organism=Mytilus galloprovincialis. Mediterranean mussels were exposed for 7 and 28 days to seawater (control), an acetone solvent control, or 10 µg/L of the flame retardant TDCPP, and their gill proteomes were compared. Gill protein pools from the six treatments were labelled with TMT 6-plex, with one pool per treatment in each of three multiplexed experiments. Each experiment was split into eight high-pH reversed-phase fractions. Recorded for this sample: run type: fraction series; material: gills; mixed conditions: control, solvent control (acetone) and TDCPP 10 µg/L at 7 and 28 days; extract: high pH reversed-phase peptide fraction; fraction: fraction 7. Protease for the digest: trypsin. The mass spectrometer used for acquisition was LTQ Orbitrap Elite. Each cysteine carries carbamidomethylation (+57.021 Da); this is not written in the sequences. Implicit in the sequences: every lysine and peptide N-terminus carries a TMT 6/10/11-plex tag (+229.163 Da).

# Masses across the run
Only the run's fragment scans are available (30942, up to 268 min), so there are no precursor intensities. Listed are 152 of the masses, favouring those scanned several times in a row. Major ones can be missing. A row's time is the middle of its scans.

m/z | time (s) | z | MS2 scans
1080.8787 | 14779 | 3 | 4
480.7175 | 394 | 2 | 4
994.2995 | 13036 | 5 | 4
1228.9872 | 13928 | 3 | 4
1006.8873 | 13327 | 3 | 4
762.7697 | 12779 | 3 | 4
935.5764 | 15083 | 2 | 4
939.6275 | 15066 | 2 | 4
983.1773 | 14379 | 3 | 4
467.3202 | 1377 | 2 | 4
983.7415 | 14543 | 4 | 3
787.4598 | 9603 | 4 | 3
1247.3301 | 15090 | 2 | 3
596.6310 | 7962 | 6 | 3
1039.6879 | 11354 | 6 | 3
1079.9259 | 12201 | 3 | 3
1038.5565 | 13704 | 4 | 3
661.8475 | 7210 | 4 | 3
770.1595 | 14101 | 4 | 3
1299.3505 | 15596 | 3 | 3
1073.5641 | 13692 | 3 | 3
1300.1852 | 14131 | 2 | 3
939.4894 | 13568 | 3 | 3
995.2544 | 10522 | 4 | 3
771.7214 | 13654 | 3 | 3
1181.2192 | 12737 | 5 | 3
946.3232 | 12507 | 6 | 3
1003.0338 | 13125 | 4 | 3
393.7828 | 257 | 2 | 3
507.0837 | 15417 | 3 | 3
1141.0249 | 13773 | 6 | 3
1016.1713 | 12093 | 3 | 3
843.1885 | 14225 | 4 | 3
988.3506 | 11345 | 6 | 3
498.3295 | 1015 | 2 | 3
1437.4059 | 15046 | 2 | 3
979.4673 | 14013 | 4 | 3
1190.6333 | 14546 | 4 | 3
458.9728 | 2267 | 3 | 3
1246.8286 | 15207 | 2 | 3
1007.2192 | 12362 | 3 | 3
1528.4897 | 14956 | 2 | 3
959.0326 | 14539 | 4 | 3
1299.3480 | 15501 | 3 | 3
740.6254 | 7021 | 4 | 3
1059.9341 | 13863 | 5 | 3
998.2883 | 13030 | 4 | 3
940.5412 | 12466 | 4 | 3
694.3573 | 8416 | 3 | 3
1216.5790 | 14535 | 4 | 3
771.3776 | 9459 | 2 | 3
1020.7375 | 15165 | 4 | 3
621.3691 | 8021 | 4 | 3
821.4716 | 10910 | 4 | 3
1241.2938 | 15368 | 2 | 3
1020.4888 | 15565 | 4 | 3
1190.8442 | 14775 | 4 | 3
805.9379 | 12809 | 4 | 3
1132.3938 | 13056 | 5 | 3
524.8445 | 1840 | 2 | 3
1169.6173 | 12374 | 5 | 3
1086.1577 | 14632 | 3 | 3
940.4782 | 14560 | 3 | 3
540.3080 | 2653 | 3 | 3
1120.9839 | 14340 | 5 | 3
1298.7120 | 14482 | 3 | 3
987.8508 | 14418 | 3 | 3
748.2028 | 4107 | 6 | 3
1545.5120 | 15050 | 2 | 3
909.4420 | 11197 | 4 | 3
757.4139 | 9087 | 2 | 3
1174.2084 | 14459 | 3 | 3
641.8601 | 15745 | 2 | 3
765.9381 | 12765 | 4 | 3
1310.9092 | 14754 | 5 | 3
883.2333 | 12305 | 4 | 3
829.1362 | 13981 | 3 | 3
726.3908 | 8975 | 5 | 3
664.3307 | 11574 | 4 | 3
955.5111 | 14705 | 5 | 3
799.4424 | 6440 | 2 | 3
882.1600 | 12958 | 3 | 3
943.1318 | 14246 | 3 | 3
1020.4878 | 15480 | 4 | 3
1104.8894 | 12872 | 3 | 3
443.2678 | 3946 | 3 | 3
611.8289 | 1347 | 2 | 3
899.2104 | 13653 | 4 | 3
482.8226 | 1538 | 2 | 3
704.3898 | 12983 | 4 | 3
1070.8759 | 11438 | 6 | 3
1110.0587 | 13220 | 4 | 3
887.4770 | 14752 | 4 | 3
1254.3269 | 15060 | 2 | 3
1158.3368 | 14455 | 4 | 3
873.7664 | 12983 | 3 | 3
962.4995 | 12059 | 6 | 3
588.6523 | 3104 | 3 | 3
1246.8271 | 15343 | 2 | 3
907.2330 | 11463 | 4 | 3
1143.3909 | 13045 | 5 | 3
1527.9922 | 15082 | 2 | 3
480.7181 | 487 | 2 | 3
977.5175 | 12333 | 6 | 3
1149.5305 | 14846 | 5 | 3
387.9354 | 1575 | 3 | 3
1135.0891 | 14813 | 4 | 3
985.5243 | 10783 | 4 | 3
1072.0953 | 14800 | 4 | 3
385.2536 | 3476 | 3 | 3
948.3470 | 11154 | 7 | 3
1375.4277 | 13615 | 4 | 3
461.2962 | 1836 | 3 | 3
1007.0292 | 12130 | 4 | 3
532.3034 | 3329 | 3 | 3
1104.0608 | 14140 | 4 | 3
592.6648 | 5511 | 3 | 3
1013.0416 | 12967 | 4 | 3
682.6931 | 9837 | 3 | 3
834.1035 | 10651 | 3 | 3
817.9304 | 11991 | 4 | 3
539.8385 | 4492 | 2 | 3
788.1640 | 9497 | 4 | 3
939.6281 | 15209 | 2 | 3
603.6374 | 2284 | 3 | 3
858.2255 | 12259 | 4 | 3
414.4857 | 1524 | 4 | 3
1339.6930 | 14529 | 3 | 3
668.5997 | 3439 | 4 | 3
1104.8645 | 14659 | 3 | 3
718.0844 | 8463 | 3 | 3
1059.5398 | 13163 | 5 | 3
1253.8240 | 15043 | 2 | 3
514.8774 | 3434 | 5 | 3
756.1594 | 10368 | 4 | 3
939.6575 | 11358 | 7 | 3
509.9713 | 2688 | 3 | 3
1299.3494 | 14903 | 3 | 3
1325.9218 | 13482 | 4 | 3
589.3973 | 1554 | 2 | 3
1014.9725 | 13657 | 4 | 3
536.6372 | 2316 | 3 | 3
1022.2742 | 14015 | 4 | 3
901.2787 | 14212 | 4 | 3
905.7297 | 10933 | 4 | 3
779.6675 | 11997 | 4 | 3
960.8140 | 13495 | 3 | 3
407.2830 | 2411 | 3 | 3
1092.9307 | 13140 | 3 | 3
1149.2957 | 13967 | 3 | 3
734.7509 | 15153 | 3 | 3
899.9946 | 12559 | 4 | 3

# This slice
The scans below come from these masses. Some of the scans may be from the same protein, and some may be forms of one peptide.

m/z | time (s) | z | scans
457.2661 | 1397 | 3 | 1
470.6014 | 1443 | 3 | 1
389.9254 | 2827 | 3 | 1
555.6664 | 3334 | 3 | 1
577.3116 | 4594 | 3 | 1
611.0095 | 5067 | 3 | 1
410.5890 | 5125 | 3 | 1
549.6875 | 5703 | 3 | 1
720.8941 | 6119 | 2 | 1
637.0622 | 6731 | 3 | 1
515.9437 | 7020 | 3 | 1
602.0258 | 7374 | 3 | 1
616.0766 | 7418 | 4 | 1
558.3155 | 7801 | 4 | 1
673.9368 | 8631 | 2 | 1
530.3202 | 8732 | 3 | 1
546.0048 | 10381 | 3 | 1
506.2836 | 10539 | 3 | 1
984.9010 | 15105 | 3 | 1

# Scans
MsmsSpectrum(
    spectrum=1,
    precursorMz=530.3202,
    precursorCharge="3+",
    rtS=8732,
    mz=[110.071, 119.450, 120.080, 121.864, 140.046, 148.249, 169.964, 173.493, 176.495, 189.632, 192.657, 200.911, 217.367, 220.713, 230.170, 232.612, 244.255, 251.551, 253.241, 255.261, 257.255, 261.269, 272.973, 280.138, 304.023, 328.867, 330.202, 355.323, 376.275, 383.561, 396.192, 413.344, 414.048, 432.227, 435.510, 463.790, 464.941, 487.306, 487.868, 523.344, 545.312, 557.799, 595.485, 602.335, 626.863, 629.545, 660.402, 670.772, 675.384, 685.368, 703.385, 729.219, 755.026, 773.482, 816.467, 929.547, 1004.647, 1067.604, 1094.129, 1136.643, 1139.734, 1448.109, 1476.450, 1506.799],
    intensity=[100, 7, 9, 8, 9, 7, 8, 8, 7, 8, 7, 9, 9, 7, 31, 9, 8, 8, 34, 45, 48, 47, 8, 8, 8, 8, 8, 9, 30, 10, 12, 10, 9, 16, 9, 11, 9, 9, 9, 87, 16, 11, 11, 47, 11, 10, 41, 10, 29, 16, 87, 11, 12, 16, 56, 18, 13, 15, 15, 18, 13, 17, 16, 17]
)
Marked peaks: 376.275 y1 +K | 523.344 y2 +F | 660.402 y3 +H | 773.482 y4 +L | 432.227 b2 +DS | 545.312 b3 +L | 602.335 b4 +G | 703.385 b5 +T | 816.467 b6 +L | 929.547 b7 +L | 685.368 b5-H2O | 675.384 a5 | 110.071 imm H | 120.080 imm F | 230.170 cleaved tag
Rank 1: DSLGTLLHFK
Estimated confidence: 0.99
Lower-ranked matches: none

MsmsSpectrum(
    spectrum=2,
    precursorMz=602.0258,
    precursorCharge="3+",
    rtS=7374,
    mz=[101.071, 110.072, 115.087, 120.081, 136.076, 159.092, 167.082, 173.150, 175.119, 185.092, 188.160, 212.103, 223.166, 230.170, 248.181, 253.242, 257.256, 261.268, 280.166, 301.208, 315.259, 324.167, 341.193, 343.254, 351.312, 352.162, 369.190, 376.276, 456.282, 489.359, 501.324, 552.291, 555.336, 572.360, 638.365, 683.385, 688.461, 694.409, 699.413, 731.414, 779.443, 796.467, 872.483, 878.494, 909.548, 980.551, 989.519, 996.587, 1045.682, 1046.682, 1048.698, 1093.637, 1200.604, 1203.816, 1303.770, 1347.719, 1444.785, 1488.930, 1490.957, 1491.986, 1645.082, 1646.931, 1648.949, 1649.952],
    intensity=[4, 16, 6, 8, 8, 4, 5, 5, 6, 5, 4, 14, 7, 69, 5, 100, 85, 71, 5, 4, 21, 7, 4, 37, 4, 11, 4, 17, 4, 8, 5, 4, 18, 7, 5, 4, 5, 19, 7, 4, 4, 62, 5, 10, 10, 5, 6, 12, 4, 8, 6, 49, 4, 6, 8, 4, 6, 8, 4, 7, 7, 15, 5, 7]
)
Marked peaks: 456.282 y4 | 699.413 y6 +SR | 796.467 y7 +P | 909.548 y8 +I | 996.587 y9 +S | 1093.637 y10 +P | 731.414 y13(2+) +PDR | 343.254 b1 +I | 555.336 b3 +PD | 779.443 y7-NH3 | 1444.785 y13-NH3 | 694.409 b4-NH3 | 878.494 b6-NH3 | 315.259 a1 | 341.193 internal RPS | 369.190 internal PDR | 552.291 internal PSRPN | 638.365 internal PSIPSR | 230.170 cleaved tag
Rank 1: IPDRPSIPSRPNLL
Estimated confidence: 0.99
Lower-ranked matches: none

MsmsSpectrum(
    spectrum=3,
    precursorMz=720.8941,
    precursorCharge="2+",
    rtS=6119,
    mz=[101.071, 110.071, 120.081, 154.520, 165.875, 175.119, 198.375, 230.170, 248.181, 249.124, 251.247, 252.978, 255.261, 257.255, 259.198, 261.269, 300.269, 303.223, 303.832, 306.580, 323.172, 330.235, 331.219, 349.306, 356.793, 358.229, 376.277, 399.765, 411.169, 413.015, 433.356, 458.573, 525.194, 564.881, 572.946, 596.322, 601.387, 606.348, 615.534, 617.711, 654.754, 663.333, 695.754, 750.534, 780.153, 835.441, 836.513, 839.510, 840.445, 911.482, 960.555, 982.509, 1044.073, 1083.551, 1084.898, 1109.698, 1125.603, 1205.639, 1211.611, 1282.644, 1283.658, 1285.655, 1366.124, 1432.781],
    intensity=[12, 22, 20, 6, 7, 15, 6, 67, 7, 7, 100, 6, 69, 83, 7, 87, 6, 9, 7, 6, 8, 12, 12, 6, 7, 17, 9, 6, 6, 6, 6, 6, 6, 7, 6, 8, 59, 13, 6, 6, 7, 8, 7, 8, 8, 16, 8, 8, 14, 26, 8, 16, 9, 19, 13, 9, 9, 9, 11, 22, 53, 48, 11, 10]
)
Marked peaks: 175.119 y1 +R | 835.441 y7 | 982.509 y8 +F | 1083.551 y9 +T | 358.229 b1 +Q | 606.348 b3 +TF | 840.445 b5 +FS | 911.482 b6 +A | 330.235 a1 | 101.071 imm Q | 120.081 imm F | 230.170 cleaved tag
Rank 1: QTFFSAQVQR
Estimated confidence: 0.85
Lower-ranked matches: none

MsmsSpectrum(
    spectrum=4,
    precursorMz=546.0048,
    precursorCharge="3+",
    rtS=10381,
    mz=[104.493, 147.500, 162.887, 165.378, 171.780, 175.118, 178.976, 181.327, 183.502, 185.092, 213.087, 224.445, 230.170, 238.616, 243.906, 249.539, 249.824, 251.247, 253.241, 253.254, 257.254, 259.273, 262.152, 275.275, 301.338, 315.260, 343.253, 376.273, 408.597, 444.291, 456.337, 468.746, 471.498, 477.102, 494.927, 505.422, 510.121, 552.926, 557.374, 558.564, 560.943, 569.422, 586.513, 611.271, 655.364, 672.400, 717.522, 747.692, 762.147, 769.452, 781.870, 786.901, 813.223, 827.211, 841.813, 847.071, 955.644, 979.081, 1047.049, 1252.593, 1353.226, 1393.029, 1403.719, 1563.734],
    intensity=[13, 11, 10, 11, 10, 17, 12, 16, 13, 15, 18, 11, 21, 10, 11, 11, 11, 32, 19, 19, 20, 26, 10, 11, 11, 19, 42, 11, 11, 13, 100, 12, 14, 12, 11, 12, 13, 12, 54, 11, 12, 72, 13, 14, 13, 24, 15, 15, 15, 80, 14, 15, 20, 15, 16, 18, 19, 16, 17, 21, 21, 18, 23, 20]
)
Marked peaks: 175.118 y1 +R | 444.291 y4 +GVL | 557.374 y5 +I | 672.400 y6 +D | 769.452 y7 +P | 343.253 b1 +L | 456.337 b2 +L | 569.422 b3 +L | 315.260 a1 | 230.170 cleaved tag
Rank 1: LLLPSNPDIGVLR
Estimated confidence: 0.99
Lower-ranked matches: none

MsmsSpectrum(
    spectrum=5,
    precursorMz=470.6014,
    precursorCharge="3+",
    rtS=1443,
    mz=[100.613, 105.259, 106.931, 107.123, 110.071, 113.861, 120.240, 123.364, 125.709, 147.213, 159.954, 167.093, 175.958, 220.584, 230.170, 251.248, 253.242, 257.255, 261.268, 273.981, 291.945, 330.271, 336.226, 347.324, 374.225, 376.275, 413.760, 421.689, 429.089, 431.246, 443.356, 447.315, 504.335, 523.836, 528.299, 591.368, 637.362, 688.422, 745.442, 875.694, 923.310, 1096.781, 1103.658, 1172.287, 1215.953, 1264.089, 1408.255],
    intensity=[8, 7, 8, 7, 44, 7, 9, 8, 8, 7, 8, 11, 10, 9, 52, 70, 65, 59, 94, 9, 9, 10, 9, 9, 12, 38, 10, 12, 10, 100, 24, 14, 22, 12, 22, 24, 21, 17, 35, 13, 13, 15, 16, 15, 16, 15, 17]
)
Marked peaks: 376.275 y1 +K | 504.335 y2 +Q | 591.368 y3 +S | 688.422 y4 +P | 745.442 y5 +G | 374.225 b2 +SG | 431.246 b3 +G | 528.299 b4 +P | 110.071 imm H | 230.170 cleaved tag
Rank 1: SGGPHGPSQK
Estimated confidence: 0.99
Lower-ranked matches: none

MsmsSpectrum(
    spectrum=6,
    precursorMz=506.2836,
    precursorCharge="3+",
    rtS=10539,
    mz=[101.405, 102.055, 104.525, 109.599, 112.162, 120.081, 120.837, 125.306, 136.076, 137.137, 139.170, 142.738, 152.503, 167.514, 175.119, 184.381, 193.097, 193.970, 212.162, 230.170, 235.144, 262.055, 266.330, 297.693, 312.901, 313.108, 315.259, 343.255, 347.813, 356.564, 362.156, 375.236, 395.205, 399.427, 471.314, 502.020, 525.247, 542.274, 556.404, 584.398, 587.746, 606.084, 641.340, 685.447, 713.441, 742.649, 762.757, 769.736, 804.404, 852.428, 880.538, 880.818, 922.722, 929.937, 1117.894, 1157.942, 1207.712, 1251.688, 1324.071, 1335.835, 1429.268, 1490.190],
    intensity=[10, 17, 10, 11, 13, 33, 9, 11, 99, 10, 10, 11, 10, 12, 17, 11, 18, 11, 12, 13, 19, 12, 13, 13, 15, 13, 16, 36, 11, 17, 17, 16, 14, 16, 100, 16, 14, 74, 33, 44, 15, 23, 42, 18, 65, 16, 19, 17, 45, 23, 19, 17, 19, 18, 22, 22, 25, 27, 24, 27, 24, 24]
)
Marked peaks: 175.119 y1 +R | 395.205 y3 +GY | 542.274 y4 +F | 641.340 y5 +V | 804.404 y6 +Y | 343.255 b1 +L | 471.314 b2 +Q | 584.398 b3 +L | 713.441 b4 +E | 525.247 y4-NH3 | 315.259 a1 | 556.404 a3 | 685.447 a4 | 102.055 imm E | 120.081 imm F | 136.076 imm Y | 230.170 cleaved tag
Rank 1: LQLEYVFGYR
Estimated confidence: 0.99
Lower-ranked matches: none

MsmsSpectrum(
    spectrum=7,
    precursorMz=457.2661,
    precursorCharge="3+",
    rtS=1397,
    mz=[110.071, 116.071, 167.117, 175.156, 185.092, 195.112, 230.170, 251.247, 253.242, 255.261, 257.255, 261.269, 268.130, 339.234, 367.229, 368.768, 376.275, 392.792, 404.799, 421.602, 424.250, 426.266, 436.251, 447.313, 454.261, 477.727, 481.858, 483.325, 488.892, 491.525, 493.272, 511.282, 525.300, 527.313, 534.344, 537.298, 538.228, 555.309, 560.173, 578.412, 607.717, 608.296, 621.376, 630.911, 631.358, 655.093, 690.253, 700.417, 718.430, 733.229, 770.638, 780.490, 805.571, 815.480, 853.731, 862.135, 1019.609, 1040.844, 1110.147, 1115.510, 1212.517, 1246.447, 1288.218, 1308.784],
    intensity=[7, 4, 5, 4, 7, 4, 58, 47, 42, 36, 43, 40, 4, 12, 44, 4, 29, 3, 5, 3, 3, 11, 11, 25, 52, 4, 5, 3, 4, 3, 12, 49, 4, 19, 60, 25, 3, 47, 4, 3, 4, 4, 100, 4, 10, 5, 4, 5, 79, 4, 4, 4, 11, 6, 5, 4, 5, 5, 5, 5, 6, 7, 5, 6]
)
Marked peaks: 376.275 y1 +K | 447.313 y2 +A | 534.344 y3 +S | 621.376 y4 +S | 718.430 y5 +P | 815.480 y6 +P | 367.229 b1 +H | 454.261 b2 +S | 555.309 b3 +T | 700.417 y5-H2O | 436.251 b2-H2O | 537.298 b3-H2O | 339.234 a1 | 426.266 a2 | 527.313 a3 | 167.117 internal PP-CO | 185.092 internal PS | 195.112 internal PP | 110.071 imm H | 230.170 cleaved tag
Rank 1: HSTPPSSAK
Estimated confidence: 0.99
Lower-ranked matches: none

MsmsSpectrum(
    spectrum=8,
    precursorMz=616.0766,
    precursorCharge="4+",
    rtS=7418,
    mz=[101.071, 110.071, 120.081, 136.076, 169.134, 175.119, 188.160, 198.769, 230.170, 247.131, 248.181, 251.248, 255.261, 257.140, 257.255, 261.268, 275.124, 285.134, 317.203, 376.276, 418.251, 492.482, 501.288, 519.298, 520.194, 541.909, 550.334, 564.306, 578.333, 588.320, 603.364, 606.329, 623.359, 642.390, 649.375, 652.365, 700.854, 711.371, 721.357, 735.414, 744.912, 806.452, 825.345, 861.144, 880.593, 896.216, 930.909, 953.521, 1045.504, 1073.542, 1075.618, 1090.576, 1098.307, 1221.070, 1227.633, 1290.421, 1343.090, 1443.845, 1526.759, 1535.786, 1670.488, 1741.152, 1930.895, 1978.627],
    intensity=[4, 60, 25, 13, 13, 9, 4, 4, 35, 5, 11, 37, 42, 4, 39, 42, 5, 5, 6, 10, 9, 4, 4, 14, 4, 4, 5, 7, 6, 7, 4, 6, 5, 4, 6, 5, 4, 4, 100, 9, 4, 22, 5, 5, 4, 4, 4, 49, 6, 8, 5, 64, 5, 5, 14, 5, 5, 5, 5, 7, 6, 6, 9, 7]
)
Marked peaks: 175.119 y1 +R | 550.334 y4 +VLY | 735.414 y6 +GQ | 806.452 y7 +A | 953.521 y8 +F | 1090.576 y9 +H | 1227.633 y10 +H | 317.203 b1 +S | 418.251 b2 +T | 519.298 b3 +T | 606.329 b4 +S | 721.357 b5 +D | 501.288 b3-H2O | 588.320 b4-H2O | 578.333 a4 | 247.131 internal HH-CO | 257.140 internal HF-CO | 275.124 internal HH | 285.134 internal HF | 101.071 imm Q | 110.071 imm H | 120.081 imm F | 136.076 imm Y | 230.170 cleaved tag
Rank 1: STTSDPVFGIHHFAGQVLYR
Estimated confidence: 0.99
Lower-ranked matches: none

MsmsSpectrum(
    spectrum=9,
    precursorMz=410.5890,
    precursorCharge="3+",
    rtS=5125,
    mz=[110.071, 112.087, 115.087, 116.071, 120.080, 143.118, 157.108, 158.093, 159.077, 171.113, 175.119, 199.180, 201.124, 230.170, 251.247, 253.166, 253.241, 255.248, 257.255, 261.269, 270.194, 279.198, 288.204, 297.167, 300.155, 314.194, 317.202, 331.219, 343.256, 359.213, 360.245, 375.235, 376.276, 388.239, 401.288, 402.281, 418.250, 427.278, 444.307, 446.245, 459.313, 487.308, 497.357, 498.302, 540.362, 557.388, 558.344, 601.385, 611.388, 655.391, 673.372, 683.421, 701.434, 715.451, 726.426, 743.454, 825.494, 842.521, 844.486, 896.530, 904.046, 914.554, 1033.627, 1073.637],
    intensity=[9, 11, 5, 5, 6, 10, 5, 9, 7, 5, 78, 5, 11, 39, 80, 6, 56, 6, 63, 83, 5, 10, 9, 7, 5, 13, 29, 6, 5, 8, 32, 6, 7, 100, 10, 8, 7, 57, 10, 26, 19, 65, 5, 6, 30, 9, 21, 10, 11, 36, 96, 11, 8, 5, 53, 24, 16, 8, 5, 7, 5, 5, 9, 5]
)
Marked peaks: 175.119 y1 +R | 331.219 y2 +R | 444.307 y3 +L | 557.388 y4 +I | 279.198 y4(2+) | 743.454 y6 +AD | 842.521 y7 +V | 317.202 b1 +S | 388.239 b2 +A | 487.308 b3 +V | 558.344 b4 +A | 673.372 b5 +D | 157.108 y1-H2O | 158.093 y1-NH3 | 314.194 y2-NH3 | 427.278 y3-NH3 | 540.362 y4-NH3 | 655.391 y5-NH3 | 726.426 y6-NH3 | 825.494 y7-NH3 | 896.530 y8-NH3 | 360.245 a2 | 459.313 a3 | 143.118 internal AV-CO | 171.113 internal AV | 270.194 internal LR | 300.155 internal ADI | 498.302 internal DILR | 112.087 imm R-NH3 | 230.170 cleaved tag
Rank 1: SAVADILRR
Estimated confidence: 0.99
Lower-ranked matches: none

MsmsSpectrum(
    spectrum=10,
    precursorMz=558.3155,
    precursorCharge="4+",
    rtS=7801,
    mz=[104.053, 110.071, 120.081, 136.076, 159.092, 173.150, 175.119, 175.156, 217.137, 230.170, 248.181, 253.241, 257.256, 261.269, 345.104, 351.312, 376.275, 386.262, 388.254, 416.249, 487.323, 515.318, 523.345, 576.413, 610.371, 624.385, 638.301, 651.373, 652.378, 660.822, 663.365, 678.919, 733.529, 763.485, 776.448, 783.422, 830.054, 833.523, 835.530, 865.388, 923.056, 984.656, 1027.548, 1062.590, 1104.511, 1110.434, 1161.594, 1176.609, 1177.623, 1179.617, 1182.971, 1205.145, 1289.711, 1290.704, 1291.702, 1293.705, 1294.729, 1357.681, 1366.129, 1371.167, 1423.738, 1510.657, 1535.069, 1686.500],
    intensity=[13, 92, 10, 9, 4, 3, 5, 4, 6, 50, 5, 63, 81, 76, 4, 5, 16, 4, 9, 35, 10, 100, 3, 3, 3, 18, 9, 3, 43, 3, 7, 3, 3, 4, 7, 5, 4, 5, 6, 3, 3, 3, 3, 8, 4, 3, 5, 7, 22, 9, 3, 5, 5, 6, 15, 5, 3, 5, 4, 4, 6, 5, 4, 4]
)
Marked peaks: 376.275 y1 +K | 733.529 y2 +K | 610.371 y6(2+) | 416.249 b1 +W | 515.318 b2 +V | 652.378 b3 +H | 783.422 b4 +M | 388.254 a1 | 487.323 a2 | 624.385 a3 | 345.104 internal DND | 104.053 imm M | 110.071 imm H | 159.092 imm W | 230.170 cleaved tag
Rank 1: WVHMIDNDAWKK
Estimated confidence: 0.90
Lower-ranked matches: none

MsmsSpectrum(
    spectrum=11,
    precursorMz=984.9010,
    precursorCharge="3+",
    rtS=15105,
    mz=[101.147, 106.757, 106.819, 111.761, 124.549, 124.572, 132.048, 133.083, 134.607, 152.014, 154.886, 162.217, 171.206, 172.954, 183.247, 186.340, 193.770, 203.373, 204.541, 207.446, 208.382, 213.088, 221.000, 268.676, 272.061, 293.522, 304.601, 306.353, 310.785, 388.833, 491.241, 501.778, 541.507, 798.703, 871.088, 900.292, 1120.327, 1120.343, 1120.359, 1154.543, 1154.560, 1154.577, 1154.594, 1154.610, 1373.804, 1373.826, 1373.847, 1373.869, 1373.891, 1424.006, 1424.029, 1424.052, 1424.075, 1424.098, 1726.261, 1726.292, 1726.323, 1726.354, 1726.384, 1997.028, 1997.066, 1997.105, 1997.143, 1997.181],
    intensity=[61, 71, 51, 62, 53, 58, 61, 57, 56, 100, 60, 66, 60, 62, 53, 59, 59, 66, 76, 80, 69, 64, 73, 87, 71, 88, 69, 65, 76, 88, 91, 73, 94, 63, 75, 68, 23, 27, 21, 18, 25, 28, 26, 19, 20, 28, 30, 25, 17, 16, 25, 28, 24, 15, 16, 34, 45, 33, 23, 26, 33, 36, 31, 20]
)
Marked peaks: no ion series assigned
Rank 1: no peptide assigned

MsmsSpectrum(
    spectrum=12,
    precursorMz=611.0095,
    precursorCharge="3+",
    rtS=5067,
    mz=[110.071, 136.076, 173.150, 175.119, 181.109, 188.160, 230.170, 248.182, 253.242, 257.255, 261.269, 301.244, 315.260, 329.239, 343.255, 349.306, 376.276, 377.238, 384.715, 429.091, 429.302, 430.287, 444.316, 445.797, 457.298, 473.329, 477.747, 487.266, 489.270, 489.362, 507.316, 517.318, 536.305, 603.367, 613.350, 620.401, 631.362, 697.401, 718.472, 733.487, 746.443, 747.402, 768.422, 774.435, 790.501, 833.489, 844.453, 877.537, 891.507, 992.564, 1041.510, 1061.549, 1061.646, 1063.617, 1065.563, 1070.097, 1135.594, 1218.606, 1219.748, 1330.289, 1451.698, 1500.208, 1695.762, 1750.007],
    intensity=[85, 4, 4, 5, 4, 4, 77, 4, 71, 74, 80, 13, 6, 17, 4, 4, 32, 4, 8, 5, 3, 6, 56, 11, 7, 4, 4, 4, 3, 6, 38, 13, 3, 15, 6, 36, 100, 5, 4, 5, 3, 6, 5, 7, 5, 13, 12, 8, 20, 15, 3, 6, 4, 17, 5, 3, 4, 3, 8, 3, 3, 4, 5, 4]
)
Marked peaks: 376.276 y1 +K | 507.316 y2 +M | 620.401 y3 +I | 733.487 y4 +I | 790.501 y5 +G | 877.537 y6 +S | 992.564 y7 +D | 329.239 b1 +V | 430.287 b2 +T | 517.318 b3 +S | 631.362 b4 +N | 768.422 b5 +H | 384.715 b5(2+) | 477.747 b7(2+) +AD | 1041.510 b8 +S | 603.367 y3-NH3 | 613.350 b4-H2O | 301.244 a1 | 110.071 imm H | 230.170 cleaved tag
Rank 1: VTSNHADSGIIMK
Estimated confidence: 0.99
Lower-ranked matches: none

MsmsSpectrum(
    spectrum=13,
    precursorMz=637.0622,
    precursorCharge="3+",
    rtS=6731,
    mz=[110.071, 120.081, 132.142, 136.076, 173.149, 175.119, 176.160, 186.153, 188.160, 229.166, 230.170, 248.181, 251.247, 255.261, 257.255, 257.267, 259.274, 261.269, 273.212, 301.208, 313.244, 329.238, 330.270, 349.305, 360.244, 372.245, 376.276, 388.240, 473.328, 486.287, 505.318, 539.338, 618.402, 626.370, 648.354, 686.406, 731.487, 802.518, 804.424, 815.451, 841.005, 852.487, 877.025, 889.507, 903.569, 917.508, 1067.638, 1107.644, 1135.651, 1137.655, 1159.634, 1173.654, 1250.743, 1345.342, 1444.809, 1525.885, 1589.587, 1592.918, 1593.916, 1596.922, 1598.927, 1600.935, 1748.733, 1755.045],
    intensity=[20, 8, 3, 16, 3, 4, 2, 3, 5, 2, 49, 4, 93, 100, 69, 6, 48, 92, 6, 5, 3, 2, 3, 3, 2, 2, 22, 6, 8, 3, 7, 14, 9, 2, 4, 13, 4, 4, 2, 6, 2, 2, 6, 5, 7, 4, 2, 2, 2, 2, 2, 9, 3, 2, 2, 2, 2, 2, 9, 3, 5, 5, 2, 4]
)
Marked peaks: 376.276 y1 +K | 505.318 y2 +E | 618.402 y3 +I | 731.487 y4 +L | 802.518 y5 +A | 903.569 y6 +T | 301.208 b1 +A | 372.245 b2 +A | 486.287 b3 +N | 273.212 a1 | 136.076 imm Y | 230.170 cleaved tag
Rank 1: AANKYTALIEK
Estimated confidence: 0.90
Lower-ranked matches: none

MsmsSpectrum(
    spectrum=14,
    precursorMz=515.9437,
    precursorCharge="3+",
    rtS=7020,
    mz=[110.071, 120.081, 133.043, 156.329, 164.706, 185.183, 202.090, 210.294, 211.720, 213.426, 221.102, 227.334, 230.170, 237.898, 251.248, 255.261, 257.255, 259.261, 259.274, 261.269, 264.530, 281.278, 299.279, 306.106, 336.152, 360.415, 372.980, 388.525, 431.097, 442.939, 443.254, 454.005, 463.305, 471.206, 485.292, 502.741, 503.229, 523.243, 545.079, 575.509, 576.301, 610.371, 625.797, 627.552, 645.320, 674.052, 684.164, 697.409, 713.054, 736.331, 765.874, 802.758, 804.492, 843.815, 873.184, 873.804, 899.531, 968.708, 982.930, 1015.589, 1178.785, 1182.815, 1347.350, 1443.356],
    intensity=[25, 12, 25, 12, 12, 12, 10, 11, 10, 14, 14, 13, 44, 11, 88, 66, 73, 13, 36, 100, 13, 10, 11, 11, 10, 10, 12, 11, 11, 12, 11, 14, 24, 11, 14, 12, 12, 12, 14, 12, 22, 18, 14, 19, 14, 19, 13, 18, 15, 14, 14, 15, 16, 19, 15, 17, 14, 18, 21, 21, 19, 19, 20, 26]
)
Marked peaks: 463.305 y2 +SK | 610.371 y3 +F | 697.409 y4 +S | 576.301 b3 +SVC | 736.331 b4 +C | 120.081 imm F | 133.043 imm C(cam) | 230.170 cleaved tag
Rank 1: SVCCLSFSK
Estimated confidence: 0.90
Lower-ranked matches: none

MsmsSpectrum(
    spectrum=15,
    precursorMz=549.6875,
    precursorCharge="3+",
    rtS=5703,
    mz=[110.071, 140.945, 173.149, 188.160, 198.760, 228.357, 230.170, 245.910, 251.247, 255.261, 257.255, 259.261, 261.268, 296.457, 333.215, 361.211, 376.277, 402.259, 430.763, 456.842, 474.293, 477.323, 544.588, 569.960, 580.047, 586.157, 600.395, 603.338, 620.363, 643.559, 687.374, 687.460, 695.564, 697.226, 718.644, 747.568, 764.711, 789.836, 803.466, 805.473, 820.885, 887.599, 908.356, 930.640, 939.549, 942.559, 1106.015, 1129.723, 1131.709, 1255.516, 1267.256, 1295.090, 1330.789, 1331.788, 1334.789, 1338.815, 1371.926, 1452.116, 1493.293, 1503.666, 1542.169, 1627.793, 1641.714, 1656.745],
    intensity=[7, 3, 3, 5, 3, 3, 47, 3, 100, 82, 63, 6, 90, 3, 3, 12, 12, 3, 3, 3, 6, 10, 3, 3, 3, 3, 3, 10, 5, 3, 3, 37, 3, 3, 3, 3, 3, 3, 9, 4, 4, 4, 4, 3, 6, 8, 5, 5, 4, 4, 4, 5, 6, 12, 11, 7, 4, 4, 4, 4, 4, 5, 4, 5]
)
Marked peaks: 376.277 y1 +K | 477.323 y2 +T | 687.460 y4 +PI | 361.211 b1 +M | 474.293 b2 +I | 603.338 b3 +E | 333.215 a1 | 230.170 cleaved tag
Rank 1: MIEKPITK
Estimated confidence: 0.90
Lower-ranked matches: none

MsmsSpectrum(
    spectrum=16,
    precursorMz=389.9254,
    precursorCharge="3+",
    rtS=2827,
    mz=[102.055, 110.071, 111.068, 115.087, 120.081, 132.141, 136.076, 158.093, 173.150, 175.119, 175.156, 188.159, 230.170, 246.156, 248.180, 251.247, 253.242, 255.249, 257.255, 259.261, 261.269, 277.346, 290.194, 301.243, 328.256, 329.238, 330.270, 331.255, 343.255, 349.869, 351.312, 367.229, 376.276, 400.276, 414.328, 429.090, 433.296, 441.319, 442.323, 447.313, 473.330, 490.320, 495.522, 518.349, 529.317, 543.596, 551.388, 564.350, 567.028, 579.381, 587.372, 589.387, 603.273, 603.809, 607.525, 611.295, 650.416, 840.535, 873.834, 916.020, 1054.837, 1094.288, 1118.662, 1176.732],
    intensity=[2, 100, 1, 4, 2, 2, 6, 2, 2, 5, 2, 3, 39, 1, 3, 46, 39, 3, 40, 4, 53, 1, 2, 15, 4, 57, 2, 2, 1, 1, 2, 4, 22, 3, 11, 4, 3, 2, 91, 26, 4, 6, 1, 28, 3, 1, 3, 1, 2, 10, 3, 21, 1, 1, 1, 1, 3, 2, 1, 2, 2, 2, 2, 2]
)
Marked peaks: 376.276 y1 +K | 447.313 y2 +A | 518.349 y3 +A | 589.387 y4 +A | 329.238 b1 +V | 579.381 b3 +HI | 290.194 b3(2+) | 650.416 b4 +A | 301.243 a1 | 551.388 a3 | 110.071 imm H | 230.170 cleaved tag
Rank 1: VHIAAAK
Estimated confidence: 0.90
Lower-ranked matches: VIHAAAK - 0.05
Two adjacent residues could be the other way round.

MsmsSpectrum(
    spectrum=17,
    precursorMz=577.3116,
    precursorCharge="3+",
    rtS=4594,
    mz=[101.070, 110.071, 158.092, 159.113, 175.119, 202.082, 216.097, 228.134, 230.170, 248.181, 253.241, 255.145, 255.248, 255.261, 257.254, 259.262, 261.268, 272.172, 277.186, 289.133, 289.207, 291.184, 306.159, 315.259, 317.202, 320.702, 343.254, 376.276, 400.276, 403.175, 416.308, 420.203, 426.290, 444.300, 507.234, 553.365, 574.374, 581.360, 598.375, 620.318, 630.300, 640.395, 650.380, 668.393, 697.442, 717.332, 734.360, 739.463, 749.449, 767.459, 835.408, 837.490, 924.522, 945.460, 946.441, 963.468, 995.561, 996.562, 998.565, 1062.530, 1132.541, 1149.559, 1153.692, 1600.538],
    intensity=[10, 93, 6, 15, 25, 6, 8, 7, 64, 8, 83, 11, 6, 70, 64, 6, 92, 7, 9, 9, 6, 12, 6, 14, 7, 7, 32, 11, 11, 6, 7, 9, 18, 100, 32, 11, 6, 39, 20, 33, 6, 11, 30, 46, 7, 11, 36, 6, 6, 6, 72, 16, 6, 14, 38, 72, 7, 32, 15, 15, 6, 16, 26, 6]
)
Marked peaks: 175.119 y1 +R | 306.159 y2 +M | 420.203 y3 +N | 507.234 y4 +S | 620.318 y5 +L | 734.360 y6 +N | 835.408 y7 +T | 963.468 y8 +Q | 1062.530 y9 +V | 1149.559 y10 +S | 343.254 b1 +I | 444.300 b2 +T | 581.360 b3 +H | 291.184 b3(2+) | 668.393 b4 +S | 767.459 b5 +V | 996.562 b7 +QT | 158.092 y1-NH3 | 289.133 y2-NH3 | 403.175 y3-NH3 | 717.332 y6-NH3 | 945.460 y8-H2O | 946.441 y8-NH3 | 1132.541 y10-NH3 | 426.290 b2-H2O | 650.380 b4-H2O | 749.449 b5-H2O | 315.259 a1 | 416.308 a2 | 553.365 a3 | 640.395 a4 | 739.463 a5 | 202.082 internal SN | 216.097 internal TN | 228.134 internal VQ | 101.070 imm Q | 110.071 imm H | 230.170 cleaved tag
Rank 1: ITHSVQTNLSNMR
Estimated confidence: 0.99
Lower-ranked matches: none

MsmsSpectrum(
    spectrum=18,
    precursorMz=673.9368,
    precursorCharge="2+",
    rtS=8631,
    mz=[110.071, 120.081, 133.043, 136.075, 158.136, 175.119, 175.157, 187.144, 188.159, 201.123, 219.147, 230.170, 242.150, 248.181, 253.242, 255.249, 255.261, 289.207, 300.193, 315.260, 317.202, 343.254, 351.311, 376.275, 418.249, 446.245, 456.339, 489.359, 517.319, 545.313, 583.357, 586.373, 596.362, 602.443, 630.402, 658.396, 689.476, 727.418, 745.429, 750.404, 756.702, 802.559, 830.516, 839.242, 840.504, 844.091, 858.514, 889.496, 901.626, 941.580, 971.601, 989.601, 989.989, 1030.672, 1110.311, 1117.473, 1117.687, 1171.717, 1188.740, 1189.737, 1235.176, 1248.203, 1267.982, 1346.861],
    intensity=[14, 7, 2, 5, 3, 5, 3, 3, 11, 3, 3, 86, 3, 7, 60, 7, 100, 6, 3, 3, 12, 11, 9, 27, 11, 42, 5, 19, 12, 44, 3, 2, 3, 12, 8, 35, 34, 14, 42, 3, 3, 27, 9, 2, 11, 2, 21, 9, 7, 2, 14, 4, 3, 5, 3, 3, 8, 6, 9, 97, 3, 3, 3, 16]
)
Marked peaks: 376.275 y1 +K | 489.359 y2 +L | 602.443 y3 +L | 689.476 y4 +S | 802.559 y5 +L | 1030.672 y7 +DL | 317.202 b1 +S | 545.313 b3 +DL | 658.396 b4 +L | 745.429 b5 +S | 858.514 b6 +L | 971.601 b7 +L | 727.418 b5-H2O | 840.504 b6-H2O | 289.207 a1 | 517.319 a3 | 630.402 a4 | 830.516 a6 | 1346.861 prec | 230.170 cleaved tag
Rank 1: SDLLSLLK
Estimated confidence: 0.99
Lower-ranked matches: none

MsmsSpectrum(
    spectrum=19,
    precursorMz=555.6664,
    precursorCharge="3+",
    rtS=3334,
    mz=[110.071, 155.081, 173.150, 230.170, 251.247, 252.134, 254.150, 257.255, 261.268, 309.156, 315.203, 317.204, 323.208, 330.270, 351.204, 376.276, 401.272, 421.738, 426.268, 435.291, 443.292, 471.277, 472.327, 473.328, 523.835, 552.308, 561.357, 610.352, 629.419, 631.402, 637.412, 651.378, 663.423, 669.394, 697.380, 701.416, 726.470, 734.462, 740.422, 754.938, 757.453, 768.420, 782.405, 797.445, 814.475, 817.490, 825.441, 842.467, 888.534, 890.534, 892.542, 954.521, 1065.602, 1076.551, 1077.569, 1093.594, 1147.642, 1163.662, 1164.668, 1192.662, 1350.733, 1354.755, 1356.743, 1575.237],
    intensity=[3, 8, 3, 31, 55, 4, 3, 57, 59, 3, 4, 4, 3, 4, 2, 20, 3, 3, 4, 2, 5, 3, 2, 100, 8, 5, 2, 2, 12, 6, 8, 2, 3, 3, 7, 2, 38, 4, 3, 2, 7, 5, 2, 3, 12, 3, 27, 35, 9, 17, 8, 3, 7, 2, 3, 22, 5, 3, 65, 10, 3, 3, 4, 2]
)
Marked peaks: 376.276 y1 +K | 473.328 y2 +P | 629.419 y4 +GV | 726.470 y5 +P | 443.292 b2 +GR | 842.467 b7 | 421.738 b7(2+) | 1093.594 b10 +PPG | 1192.662 b11 +V | 426.268 b2-NH3 | 610.352 b4-NH3 | 697.380 b5-NH3 | 768.420 b6-NH3 | 825.441 b7-NH3 | 814.475 a7 | 1065.602 a10 | 1164.668 a11 | 252.134 internal GPP | 254.150 internal PGV | 309.156 internal GPPG | 351.204 internal PPGV | 230.170 cleaved tag
Rank 1: GRPSSAGPPGVPK
Estimated confidence: 0.99
Lower-ranked matches: none

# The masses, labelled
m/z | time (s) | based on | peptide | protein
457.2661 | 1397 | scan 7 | HSTPPSSAK | Echinoderm microtubule-associated protein-like 1/2 (A0A8B6GYV7)
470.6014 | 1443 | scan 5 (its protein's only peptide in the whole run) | SGGPHGPSQK | SSD domain-containing protein (A0A8B6FZM5) (rests on one peptide)
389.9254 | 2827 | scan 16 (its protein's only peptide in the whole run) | VHIAAAK | Roc domain-containing protein (A0A8B6BTG8) (rests on one peptide)
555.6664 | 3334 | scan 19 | GRPSSAGPPGVPK | dynamin GTPase (A0A8B6FL00)
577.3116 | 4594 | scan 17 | ITHSVQTNLSNMR | Cilia- and flagella-associated protein 206 (A0A8B6GA24)
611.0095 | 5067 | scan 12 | VTSNHADSGIIMK | Myosin III (A0A8B6BZR5)
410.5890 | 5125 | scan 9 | SAVADILRR | Echinoderm microtubule-associated protein-like 1/2 (A0A8B6GYV7)
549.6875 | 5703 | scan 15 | MIEKPITK | Cilia- and flagella-associated protein 206 (A0A8B6GA24)
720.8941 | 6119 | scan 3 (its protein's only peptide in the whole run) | QTFFSAQVQR | 5'-nucleotidase (A0A8B6C013) (rests on one peptide)
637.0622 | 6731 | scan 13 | AANKYTALIEK | Cilia- and flagella-associated protein 206 (A0A8B6GA24)
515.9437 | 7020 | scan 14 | SVCCLSFSK | Echinoderm microtubule-associated protein-like 1/2 (A0A8B6GYV7)
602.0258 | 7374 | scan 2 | IPDRPSIPSRPNLL | dynamin GTPase (A0A8B6FL00)
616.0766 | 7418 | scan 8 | STTSDPVFGIHHFAGQVLYR | Myosin III (A0A8B6BZR5)
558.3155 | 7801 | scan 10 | WVHMIDNDAWKK | Uncharacterized protein (A0A8B6D6S3)
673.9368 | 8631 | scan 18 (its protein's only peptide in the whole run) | SDLLSLLK | MAM domain-containing protein (A0A8B6FCG6) (rests on one peptide)
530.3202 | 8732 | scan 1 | DSLGTLLHFK | Laminin G domain-containing protein (A0A8B6BK20)
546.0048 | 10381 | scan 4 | LLLPSNPDIGVLR | Cilia- and flagella-associated protein 206 (A0A8B6GA24)
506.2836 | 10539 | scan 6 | LQLEYVFGYR | Echinoderm microtubule-associated protein-like 1/2 (A0A8B6GYV7)
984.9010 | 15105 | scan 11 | unlabelled | -

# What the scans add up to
- Scans 2 and 19: 2 peptides of dynamin GTPase (MGAL_10B034037, A0A8B6FL00). These scans cover residues 901-927 of its 927 residues.
- Scans 4, 13, 15 and 17: 4 peptides of Cilia- and flagella-associated protein 206 (MGAL_10B006720, A0A8B6GA24). These scans cover residues 236-246, 429-441, 504-511 and 552-564 of its 622 residues.
- Scans 6, 7, 9 and 14: 4 peptides of Echinoderm microtubule-associated protein-like 1/2 (MGAL_10B062815, A0A8B6GYV7). These scans cover residues 43-51, 100-108, 195-204 and 307-315 of its 535 residues.
- Scans 8 and 12: 2 peptides of Myosin III (MGAL_10B073087, A0A8B6BZR5). These scans cover residues 229-261 of its 449 residues.